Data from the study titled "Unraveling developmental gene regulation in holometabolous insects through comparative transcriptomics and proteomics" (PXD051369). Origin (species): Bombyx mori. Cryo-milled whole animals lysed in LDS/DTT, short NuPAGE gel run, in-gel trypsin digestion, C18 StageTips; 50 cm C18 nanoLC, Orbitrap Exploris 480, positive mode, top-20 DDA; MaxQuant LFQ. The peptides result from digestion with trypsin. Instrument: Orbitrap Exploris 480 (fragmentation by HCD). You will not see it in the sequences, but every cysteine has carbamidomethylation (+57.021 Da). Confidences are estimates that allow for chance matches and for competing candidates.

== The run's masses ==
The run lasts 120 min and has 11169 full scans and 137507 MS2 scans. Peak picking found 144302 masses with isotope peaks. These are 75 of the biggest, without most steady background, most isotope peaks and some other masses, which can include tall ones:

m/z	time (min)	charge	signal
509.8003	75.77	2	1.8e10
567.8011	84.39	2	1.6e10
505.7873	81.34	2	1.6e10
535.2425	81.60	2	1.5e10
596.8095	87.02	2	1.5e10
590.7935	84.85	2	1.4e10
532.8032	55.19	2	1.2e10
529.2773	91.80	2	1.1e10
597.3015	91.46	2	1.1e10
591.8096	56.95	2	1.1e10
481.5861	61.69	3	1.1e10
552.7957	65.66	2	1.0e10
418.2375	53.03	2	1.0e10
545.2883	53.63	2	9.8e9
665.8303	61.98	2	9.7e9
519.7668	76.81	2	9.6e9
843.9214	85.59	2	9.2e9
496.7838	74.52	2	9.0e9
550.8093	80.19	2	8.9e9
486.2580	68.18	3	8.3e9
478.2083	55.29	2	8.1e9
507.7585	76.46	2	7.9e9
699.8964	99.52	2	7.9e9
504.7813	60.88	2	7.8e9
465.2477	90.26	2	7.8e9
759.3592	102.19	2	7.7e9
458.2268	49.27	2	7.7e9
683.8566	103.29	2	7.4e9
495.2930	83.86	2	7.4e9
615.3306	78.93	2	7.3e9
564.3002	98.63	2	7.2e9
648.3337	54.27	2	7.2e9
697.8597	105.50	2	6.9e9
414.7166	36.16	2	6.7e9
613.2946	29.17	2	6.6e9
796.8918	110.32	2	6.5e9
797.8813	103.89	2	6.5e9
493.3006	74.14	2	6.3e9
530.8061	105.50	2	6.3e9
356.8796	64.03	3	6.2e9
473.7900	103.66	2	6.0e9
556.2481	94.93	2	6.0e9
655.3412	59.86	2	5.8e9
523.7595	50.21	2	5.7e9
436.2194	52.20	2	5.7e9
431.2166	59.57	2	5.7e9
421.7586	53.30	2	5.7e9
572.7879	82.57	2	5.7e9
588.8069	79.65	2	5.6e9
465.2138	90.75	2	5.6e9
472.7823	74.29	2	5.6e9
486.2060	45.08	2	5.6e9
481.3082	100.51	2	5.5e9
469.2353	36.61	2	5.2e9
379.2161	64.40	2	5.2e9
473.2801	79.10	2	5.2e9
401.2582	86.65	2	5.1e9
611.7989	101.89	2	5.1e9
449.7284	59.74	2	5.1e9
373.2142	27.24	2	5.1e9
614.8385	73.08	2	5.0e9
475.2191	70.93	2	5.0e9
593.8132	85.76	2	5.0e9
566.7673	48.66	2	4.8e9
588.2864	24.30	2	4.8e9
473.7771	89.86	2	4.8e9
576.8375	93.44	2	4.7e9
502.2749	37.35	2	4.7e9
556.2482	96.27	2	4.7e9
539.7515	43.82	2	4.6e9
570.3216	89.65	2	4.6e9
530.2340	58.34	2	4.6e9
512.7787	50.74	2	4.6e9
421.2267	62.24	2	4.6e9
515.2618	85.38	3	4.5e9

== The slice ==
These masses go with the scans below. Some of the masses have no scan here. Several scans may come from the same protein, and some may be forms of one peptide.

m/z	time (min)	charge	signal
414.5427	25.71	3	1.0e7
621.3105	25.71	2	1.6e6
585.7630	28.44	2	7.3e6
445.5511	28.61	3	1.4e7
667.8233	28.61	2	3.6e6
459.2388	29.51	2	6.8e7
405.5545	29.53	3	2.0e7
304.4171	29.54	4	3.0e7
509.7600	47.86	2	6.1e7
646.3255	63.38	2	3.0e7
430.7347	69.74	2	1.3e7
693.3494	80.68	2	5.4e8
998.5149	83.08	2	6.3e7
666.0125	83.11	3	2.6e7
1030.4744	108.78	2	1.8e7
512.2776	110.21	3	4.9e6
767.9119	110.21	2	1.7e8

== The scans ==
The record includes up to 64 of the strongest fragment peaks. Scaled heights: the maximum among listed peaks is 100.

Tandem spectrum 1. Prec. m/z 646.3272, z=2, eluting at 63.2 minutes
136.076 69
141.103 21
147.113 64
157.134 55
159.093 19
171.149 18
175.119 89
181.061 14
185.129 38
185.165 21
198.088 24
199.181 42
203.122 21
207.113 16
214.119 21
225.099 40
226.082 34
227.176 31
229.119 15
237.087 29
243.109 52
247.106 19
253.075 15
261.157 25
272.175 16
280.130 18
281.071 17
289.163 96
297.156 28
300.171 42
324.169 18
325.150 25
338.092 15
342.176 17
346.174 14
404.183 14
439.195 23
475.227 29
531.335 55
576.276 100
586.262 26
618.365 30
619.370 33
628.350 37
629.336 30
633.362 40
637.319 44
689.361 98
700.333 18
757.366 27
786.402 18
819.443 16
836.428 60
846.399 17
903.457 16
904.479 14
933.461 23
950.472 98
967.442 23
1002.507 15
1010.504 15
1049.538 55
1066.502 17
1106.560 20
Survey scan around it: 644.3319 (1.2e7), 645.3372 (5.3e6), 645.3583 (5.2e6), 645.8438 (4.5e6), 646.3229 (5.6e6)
Candidate sequences:
1. QNVNFLTADGGR (prob. 0.99)
Interpreted peaks: 175.119: y1, 214.119: internal NV, 225.099: b2-H2O, 226.082: b2-NH3, 243.109: b2, 280.130: y6-NH3^2, 289.163: y3, 324.169: b3-H2O, 325.150: b3-NH3, 342.176: b3, 439.195: b4-NH3, 475.227: y5, 576.276: y6, 586.262: b5-NH3, 637.319: parent-H2O^2, 689.361: y7, 836.428: y8, 950.472: y9, 1049.538: y10

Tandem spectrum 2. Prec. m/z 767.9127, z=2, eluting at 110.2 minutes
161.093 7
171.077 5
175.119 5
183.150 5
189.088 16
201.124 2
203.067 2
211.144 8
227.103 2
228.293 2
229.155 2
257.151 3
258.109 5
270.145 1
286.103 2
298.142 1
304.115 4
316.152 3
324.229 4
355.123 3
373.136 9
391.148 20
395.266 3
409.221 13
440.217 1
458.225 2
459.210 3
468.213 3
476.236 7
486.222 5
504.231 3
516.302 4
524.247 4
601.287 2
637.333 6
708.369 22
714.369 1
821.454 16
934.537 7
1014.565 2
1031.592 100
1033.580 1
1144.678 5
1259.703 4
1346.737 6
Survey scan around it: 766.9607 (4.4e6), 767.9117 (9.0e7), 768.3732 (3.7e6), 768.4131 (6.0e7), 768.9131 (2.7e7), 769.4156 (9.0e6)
Candidate sequences:
1. STSDLPLIAIDSFR (prob. 0.99)
Interpreted peaks: 161.093: a2, 171.077: b2-H2O, 175.119: y1, 183.150: internal LP-CO, 189.088: b2, 203.067: internal SD, 211.144: internal LP, 258.109: b3-H2O, 286.103: internal TSD-H2O, 298.142: internal SDL-H2O, 304.115: internal TSD, 316.152: internal SDL, 324.229: internal LPL, 373.136: b4-H2O, 391.148: b4, 395.266: internal PLIA, 409.221: y3, 476.236: a5, 486.222: b5-H2O, 504.231: b5, 516.302: y9^2, 524.247: y4, 601.287: b6, 637.333: y5, 708.369: y6, 714.369: b7, 821.454: y7, 934.537: y8, 1014.565: y9-NH3, 1031.592: y9, 1144.678: y10, 1259.703: y11, 1346.737: y12

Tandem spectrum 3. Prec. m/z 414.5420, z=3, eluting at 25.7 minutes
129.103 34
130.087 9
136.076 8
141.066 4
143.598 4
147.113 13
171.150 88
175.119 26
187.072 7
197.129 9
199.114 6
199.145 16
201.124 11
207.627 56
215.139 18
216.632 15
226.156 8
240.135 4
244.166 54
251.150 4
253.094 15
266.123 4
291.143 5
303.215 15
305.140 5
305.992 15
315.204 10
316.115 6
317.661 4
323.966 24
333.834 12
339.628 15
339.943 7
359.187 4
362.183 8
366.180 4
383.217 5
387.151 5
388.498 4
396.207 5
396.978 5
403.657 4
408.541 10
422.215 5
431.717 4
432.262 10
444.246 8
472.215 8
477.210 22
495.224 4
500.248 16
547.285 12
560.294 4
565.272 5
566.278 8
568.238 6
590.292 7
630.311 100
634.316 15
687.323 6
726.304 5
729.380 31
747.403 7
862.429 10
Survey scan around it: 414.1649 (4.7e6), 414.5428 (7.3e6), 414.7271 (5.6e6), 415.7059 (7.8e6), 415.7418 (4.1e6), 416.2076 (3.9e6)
Candidate sequences:
1. ELHDLSDEKR (prob. 0.99)
Interpreted peaks: 143.598: y2-NH3^2, 175.119: y1, 207.627: y3-H2O^2, 215.139: a2, 216.632: y3^2, 303.215: y2, 317.661: y5^2, 333.834: y8^3, 362.183: b3-H2O, 366.180: internal LHD, 408.541: parent-H2O^3, 431.717: y7^2, 432.262: y3, 477.210: b4-H2O, 495.224: b4, 500.248: y8^2, 547.285: y4, 590.292: b5-H2O, 634.316: y5, 747.403: y6, 862.429: y7
Probably co-isolated: VVGEEAPK [z=2] - 147.113: y1, 199.145: b2, 244.166: y2, 315.204: y3, 444.246: y4, 630.311: y6, 729.380: y7

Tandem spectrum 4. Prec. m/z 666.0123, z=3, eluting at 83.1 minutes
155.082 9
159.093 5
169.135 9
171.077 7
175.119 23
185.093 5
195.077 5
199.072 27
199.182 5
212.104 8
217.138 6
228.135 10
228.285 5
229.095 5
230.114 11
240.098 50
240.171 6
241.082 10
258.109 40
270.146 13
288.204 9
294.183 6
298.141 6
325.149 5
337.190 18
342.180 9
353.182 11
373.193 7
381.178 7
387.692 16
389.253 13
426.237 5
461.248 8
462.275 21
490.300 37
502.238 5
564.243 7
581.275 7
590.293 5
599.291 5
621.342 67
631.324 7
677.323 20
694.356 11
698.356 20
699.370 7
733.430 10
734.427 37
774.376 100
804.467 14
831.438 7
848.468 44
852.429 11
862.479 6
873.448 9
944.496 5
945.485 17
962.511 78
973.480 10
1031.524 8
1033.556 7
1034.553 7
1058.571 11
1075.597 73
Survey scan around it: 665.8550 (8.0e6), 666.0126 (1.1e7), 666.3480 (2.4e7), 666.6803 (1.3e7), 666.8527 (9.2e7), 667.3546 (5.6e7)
Candidate sequences:
1. LMQEPVPGISAVPSETNAR (prob. 0.99)
Interpreted peaks: 175.119: y1, 217.138: a2, 294.183: internal PVP, 373.193: b3, 387.692: y7^2, 426.237: internal PGISA, 461.248: y4, 502.238: b4, 581.275: b5-H2O, 590.293: y5, 599.291: b5, 677.323: y6, 698.356: b6, 699.370: y14^2, 774.376: y7, 852.429: b8, 873.448: y8, 944.496: y9, 1031.524: y10, 1034.553: b10-H2O
Probably co-isolated: EQLNNLMTTLR [z=2] - 258.109: b2, 288.204: y2, 389.253: y3, 490.300: y4, 621.342: y5, 734.427: y6, 848.468: y7, 962.511: y8, 1075.597: y9

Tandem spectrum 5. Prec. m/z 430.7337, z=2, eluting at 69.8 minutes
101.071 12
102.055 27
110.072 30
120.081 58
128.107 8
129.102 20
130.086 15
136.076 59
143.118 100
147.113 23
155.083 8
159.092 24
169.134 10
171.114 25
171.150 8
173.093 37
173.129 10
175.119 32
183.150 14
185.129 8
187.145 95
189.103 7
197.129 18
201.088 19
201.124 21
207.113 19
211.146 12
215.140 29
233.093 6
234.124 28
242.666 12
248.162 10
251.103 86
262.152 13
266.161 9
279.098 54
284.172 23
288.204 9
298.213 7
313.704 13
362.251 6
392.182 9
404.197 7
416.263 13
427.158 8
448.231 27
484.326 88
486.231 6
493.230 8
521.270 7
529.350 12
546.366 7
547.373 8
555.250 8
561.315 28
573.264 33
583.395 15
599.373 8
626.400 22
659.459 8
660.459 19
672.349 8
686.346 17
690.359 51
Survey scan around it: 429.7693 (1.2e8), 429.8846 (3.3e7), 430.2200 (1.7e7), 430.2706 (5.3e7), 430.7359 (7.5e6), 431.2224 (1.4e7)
Candidate sequences:
1. GIEIWSR (prob. 0.80)
Interpreted peaks: 102.055: imm(E), 143.118: a2, 159.092: imm(W), 171.114: b2, 175.119: y1, 262.152: y2, 448.231: y3, 561.315: y4, 672.349: y5-H2O, 686.346: b6, 690.359: y5

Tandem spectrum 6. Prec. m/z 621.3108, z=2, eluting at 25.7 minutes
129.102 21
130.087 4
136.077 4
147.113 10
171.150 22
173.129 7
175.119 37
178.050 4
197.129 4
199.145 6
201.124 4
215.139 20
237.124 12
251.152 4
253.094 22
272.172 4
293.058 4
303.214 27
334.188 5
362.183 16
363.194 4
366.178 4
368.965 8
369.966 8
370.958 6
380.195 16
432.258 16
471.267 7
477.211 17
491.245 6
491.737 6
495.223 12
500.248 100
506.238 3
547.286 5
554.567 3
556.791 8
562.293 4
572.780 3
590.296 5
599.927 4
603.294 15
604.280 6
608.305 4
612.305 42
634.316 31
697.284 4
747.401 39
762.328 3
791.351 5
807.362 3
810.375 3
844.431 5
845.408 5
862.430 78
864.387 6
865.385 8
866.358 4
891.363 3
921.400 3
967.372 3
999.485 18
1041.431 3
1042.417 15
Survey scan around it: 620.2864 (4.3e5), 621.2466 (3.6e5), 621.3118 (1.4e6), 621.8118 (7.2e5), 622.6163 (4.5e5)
Same neutral mass as scan 3, at another charge and at about the same time. The peaks in common include scan 3's y1, y2, y3, y4, y5, y6, y7 and y8^2.
Candidate sequences:
1. ELHDLSDEKR (prob. 0.99)
Interpreted peaks: 173.129: internal LS-CO, 175.119: y1, 201.124: internal LS, 215.139: a2, 251.152: internal LH, 253.094: internal HD, 303.214: y2, 362.183: b3-H2O, 366.178: internal LHD, 380.195: b3, 432.258: y3, 477.211: b4-H2O, 491.245: y8-H2O^2, 491.737: y8-NH3^2, 495.223: b4, 500.248: y8^2, 547.286: y4, 556.791: y9^2, 590.296: b5-H2O, 608.305: b5, 612.305: parent-H2O^2, 634.316: y5, 747.401: y6, 845.408: y7-NH3, 862.430: y7, 921.400: b8-H2O, 999.485: y8

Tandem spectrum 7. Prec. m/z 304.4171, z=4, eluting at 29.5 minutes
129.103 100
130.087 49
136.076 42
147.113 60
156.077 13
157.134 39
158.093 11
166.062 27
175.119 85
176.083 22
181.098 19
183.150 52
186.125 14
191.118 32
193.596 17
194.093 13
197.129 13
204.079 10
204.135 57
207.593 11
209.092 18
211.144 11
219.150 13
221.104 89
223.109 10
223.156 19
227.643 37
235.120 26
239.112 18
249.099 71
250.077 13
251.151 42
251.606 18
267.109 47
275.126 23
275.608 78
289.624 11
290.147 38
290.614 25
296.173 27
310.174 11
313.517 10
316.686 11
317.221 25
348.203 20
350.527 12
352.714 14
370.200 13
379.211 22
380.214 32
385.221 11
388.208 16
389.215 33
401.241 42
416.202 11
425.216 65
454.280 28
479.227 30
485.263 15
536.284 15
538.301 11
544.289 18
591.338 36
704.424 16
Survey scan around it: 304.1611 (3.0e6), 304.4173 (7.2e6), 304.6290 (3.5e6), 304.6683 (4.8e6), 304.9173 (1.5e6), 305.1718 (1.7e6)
Candidate sequences:
1. FEHPLHHLGK (prob. 0.99)
Interpreted peaks: 129.103: y1-H2O, 130.087: y1-NH3, 147.113: y1, 186.125: y2-H2O, 204.135: y2, 207.593: b3^2, 227.643: y4^2, 296.173: y5^2, 313.517: y8^3, 317.221: y3, 348.203: internal HPL, 352.714: y6^2, 388.208: internal LHH, 401.241: y7^2, 454.280: y4, 485.263: internal HPLH, 591.338: y5, 704.424: y6

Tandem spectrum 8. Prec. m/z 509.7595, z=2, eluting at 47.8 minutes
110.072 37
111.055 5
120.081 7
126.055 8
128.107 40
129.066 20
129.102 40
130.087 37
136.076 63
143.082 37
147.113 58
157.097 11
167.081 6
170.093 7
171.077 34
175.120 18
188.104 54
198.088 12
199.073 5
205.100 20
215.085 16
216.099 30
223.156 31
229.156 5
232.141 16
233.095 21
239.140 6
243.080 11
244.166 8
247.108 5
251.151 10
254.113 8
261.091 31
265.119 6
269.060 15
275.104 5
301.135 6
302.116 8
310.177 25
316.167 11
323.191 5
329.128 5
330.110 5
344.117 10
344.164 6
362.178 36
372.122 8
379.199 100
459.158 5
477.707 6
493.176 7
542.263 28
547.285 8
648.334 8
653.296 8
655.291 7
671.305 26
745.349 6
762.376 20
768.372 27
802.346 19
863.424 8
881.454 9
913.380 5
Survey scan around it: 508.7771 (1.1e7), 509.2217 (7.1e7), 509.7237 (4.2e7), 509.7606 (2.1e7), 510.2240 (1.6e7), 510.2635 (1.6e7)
Candidate sequences:
1. HIIAYMDR (prob. 0.60)
Interpreted peaks: 110.072: imm(H), 136.076: imm(Y), 175.120: y1, 223.156: a2, 251.151: b2, 655.291: y5, 768.372: y6, 881.454: y7

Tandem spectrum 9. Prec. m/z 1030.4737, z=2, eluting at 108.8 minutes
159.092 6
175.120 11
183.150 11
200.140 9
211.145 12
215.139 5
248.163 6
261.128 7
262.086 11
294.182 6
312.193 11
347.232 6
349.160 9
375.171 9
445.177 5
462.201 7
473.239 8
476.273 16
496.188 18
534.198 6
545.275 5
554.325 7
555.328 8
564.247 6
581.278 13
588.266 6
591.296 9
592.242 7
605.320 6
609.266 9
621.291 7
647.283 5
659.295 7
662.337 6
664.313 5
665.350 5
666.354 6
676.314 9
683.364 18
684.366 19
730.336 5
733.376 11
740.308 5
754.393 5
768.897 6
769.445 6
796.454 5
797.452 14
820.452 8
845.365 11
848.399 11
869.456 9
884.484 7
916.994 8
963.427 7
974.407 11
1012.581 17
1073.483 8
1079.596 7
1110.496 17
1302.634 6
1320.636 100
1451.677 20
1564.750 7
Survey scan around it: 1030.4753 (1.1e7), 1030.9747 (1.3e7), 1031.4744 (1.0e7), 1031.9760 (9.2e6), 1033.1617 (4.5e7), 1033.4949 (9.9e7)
Candidate sequences:
1. FSNM[+15.9949]LMPIFDDAADEVTK (prob. 0.99)
Interpreted peaks: 248.163: y2, 347.232: y3, 375.171: internal NM[+15.9949]L, 462.201: internal SNM[+15.9949]L, 473.239: internal PIFD, 476.273: y4, 496.188: b4, 545.275: b5-CH4SO, 581.278: a5, 588.266: internal PIFDD, 591.296: y5, 592.242: b5-NH3, 609.266: b5, 662.337: y6, 676.314: b6-CH4SO, 733.376: y7, 740.308: b6, 848.399: y8, 963.427: y9, 1110.496: y10, 1302.634: y12-H2O, 1320.636: y12, 1451.677: y13, 1564.750: y14

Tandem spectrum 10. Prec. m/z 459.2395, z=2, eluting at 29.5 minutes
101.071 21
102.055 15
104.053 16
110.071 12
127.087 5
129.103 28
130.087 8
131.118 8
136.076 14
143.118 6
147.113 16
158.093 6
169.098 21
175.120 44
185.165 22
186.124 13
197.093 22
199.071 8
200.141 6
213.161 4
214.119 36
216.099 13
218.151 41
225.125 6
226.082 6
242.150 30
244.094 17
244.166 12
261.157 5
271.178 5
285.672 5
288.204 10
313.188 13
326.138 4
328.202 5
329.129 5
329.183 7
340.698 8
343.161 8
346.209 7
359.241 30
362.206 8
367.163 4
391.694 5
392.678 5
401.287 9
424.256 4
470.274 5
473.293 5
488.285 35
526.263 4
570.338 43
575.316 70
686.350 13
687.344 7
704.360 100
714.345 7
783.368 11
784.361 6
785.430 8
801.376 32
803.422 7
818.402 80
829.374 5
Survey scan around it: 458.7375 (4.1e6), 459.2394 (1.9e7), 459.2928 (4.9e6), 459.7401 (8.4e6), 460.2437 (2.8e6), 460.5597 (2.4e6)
Candidate sequences:
1. VNESEAIR (prob. 0.99)
Interpreted peaks: 102.055: imm(E), 158.093: y1-NH3, 175.120: y1, 186.124: a2, 197.093: b2-NH3, 214.119: b2, 216.099: internal NE-CO, 226.082: internal NE-H2O, 244.094: internal NE, 271.178: y2-NH3, 288.204: y2, 326.138: b3-NH3, 343.161: b3, 359.241: y3, 470.274: y4-H2O, 488.285: y4, 575.316: y5, 686.350: y6-H2O, 704.360: y6, 801.376: y7-NH3, 818.402: y7

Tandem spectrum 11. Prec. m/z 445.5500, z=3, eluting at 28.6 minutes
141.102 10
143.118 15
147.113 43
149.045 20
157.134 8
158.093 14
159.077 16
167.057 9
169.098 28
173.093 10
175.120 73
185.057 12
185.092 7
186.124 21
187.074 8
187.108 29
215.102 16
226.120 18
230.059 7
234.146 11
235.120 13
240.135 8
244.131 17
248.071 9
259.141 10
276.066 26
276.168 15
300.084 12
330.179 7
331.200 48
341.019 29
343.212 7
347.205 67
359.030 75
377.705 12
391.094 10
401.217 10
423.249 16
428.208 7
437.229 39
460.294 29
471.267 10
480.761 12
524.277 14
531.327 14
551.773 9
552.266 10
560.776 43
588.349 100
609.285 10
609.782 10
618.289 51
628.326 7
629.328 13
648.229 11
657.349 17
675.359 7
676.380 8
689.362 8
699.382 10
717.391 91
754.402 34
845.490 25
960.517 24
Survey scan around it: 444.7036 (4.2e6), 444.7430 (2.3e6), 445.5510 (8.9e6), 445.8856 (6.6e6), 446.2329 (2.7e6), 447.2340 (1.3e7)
Candidate sequences:
1. VDCDKEGAIATR (prob. 0.99)
Interpreted peaks: 158.093: y1-NH3, 159.077: internal EG-CO, 173.093: internal AT, 175.120: y1, 187.074: internal EG, 187.108: a2, 215.102: b2, 244.131: internal DK, 248.071: internal DC-CO, 259.141: y2-NH3, 276.066: internal DC, 276.168: y2, 330.179: y3-NH3, 347.205: y3, 391.094: internal DCD, 423.249: y8^2, 460.294: y4, 480.761: y9^2, 531.327: y5, 551.773: y10-H2O^2, 552.266: y10-NH3^2, 560.776: y10^2, 588.349: y6, 609.285: y11-H2O^2, 609.782: y11-NH3^2, 618.289: y11^2, 699.382: y7-H2O, 717.391: y7, 845.490: y8, 960.517: y9
Probably co-isolated: HPWQPAR [z=2] - 235.120: b2, 343.212: y3, 471.267: y4, 657.349: y5, 754.402: y6

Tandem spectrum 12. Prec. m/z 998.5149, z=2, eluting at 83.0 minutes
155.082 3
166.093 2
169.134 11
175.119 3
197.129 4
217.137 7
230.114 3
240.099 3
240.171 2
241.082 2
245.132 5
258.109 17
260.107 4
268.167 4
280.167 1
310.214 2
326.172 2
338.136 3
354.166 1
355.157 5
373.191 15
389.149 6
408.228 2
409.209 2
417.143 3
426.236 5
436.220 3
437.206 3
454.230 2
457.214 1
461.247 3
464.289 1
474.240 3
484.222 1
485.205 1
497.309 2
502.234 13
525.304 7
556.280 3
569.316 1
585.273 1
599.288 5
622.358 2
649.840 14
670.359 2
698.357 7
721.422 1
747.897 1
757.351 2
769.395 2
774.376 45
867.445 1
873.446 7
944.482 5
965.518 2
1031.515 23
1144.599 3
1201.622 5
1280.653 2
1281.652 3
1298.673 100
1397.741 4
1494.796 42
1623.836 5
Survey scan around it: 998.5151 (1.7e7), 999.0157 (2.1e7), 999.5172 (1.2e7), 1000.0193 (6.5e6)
The same neutral mass as scan 4, in a different charge state and at about the same time. Shared peaks include scan 4's b5, b6, y1, y4, y7, y8, y9 and y10.
Candidate sequences:
1. LMQEPVPGISAVPSETNAR (prob. 0.99)
Interpreted peaks: 155.082: internal PG, 169.134: internal PV-CO, 175.119: y1, 197.129: internal PV, 217.137: a2, 230.114: internal QE-CO, 240.099: internal QE-H2O, 245.132: b2, 258.109: internal QE, 260.107: internal MQ, 268.167: internal PGI, 326.172: internal EPV, 373.191: b3, 389.149: internal MQE, 426.236: internal PGISA, 454.230: internal QEPV, 461.247: y4, 464.289: internal PVPGI, 474.240: a4, 484.222: b4-H2O, 485.205: b4-NH3, 502.234: b4, 525.304: internal PGISAV, 599.288: b5, 649.840: y13^2, 670.359: a6, 698.357: b6, 747.897: y15^2, 757.351: y7-NH3, 774.376: y7, 867.445: y17-H2O^2, 873.446: y8, 944.482: y9, 965.518: b9, 1031.515: y10, 1144.599: y11, 1201.622: y12, 1280.653: y13-H2O, 1281.652: y13-NH3, 1298.673: y13, 1397.741: y14, 1494.796: y15, 1623.836: y16

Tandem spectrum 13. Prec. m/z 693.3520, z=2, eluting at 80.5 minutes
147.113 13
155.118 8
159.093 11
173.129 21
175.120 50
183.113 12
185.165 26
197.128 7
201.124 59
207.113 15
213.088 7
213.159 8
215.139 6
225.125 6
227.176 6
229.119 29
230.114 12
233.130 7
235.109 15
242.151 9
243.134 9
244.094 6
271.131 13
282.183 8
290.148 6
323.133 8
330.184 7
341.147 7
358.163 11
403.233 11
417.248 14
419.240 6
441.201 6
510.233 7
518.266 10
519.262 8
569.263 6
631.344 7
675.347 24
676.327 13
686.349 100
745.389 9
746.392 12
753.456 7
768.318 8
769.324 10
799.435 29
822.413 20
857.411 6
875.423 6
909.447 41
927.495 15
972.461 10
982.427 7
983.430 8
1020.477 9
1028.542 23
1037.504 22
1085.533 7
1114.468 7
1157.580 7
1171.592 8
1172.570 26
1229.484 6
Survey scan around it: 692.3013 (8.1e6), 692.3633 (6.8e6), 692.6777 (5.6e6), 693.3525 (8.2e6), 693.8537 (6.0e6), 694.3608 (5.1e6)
Candidate sequences:
1. DLETQLPGDLER (prob. 0.99)
Interpreted peaks: 175.120: y1, 201.124: a2, 229.119: b2, 358.163: b3, 417.248: y3, 441.201: b4-H2O, 569.263: b5-H2O, 686.349: y6, 799.435: y7, 927.495: y8, 1028.542: y9, 1157.580: y10
Probably co-isolated: FSIQSFGTENVR [z=2] - 235.109: b2, 675.347: y6, 822.413: y7, 909.447: y8, 1037.504: y9

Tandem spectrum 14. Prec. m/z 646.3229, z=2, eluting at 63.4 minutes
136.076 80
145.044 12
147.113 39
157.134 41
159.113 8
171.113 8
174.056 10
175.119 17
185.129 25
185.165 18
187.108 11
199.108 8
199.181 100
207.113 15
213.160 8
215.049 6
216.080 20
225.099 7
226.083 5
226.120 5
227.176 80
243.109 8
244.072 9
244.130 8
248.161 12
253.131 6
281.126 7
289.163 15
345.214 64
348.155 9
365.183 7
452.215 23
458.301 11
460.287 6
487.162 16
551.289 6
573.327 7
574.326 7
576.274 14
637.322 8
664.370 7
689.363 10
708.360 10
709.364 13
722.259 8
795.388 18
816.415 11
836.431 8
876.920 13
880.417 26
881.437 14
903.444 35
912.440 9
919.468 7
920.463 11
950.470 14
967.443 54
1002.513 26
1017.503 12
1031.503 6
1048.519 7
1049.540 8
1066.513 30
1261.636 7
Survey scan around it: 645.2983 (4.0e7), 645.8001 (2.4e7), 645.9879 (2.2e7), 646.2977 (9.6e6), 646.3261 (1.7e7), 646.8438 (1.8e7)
Same precursor as scan 1 and at about the same time. Shared peaks include scan 1's b2, y1, y3, y6, y7, y8, y9 and y10.
Candidate sequences:
1. QNVNFLTADGGR (prob. 0.90)
Interpreted peaks: 175.119: y1, 225.099: b2-H2O, 226.083: b2-NH3, 243.109: b2, 289.163: y3, 576.274: y6, 637.322: parent-H2O^2, 689.363: y7, 836.431: y8, 950.470: y9, 1049.540: y10

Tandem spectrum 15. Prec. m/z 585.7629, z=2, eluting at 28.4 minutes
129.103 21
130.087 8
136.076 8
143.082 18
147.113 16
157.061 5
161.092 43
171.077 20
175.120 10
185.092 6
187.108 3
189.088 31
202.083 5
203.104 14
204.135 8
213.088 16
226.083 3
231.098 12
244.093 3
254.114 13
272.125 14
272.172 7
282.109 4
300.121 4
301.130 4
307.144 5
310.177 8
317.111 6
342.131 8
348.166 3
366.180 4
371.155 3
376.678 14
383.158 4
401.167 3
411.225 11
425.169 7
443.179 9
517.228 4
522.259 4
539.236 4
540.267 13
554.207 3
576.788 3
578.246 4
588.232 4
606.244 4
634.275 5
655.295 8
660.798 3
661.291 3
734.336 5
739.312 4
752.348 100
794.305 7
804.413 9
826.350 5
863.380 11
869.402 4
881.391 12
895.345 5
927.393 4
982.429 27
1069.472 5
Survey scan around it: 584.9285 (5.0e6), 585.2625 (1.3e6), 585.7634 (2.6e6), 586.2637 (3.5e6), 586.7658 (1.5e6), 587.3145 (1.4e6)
Candidate sequences:
1. TSTEPDETYK (prob. 0.99)
Interpreted peaks: 129.103: y1-H2O, 130.087: y1-NH3, 136.076: imm(Y), 147.113: y1, 161.092: a2, 171.077: b2-H2O, 185.092: internal PD-CO, 189.088: b2, 203.104: internal TE-CO, 213.088: internal PD, 231.098: internal TE, 272.125: b3-H2O, 310.177: y2, 342.131: internal EPD, 376.678: y6^2, 401.167: b4-H2O, 411.225: y3, 443.179: internal TEPD, 522.259: y4-H2O, 540.267: y4, 606.244: internal PDETY, 655.295: y5, 734.336: y6-H2O, 752.348: y6, 863.380: y7-H2O, 881.391: y7, 1069.472: y9

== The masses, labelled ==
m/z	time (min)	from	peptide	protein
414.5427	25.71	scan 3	ELHDLSDEKR	Thioredoxin domain-containing protein (A0A8R2AG19)
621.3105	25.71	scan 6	ELHDLSDEKR	Thioredoxin domain-containing protein (A0A8R2AG19)
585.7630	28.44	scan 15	TSTEPDETYK	Thioredoxin domain-containing protein (A0A8R2AG19)
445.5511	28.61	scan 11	VDCDKEGAIATR	Thioredoxin domain-containing protein (A0A8R2AG19)
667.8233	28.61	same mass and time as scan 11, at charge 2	VDCDKEGAIATR	Thioredoxin domain-containing protein (A0A8R2AG19)
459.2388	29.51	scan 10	VNESEAIR	Ubiquitin conjugating enzyme E2 (Q1HQ36)
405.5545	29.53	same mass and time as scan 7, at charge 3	FEHPLHHLGK	Thioredoxin domain-containing protein (A0A8R2AG19)
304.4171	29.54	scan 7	FEHPLHHLGK	Thioredoxin domain-containing protein (A0A8R2AG19)
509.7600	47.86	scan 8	HIIAYMDR (uncertain)	Thioredoxin domain-containing protein (A0A8R2AG19), if the peptide is right
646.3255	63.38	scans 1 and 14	QNVNFLTADGGR	Thioredoxin domain-containing protein (A0A8R2AG19)
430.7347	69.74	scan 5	GIEIWSR (uncertain)	-
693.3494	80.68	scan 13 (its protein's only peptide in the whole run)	DLETQLPGDLER	MIF4G domain-containing protein (A0A8R1WI54) (rests on one peptide)
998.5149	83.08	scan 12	LMQEPVPGISAVPSETNAR	Ubiquitin conjugating enzyme E2 (Q1HQ36)
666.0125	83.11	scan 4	LMQEPVPGISAVPSETNAR	Ubiquitin conjugating enzyme E2 (Q1HQ36)
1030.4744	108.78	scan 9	FSNM[+15.9949]LMPIFDDAADEVTK	Thioredoxin domain-containing protein (A0A8R2AG19)
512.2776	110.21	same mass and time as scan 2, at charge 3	STSDLPLIAIDSFR	Thioredoxin domain-containing protein (A0A8R2AG19)
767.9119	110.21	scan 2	STSDLPLIAIDSFR	Thioredoxin domain-containing protein (A0A8R2AG19)

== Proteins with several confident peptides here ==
- Scans 1, 2, 3, 6, 7, 9, 11, 14 and 15: 7 peptides of Thioredoxin domain-containing protein (A0A8R2AG19). These scans cover residues 65-82, 95-106, 157-166, 223-232 and 300-335 of its 410 residues. Scan 8 may belong here too.
- Scans 4, 10 and 12: 2 peptides of Ubiquitin conjugating enzyme E2 (732928, Q1HQ36). These scans cover residues 15-33 and 131-138 of its 151 residues.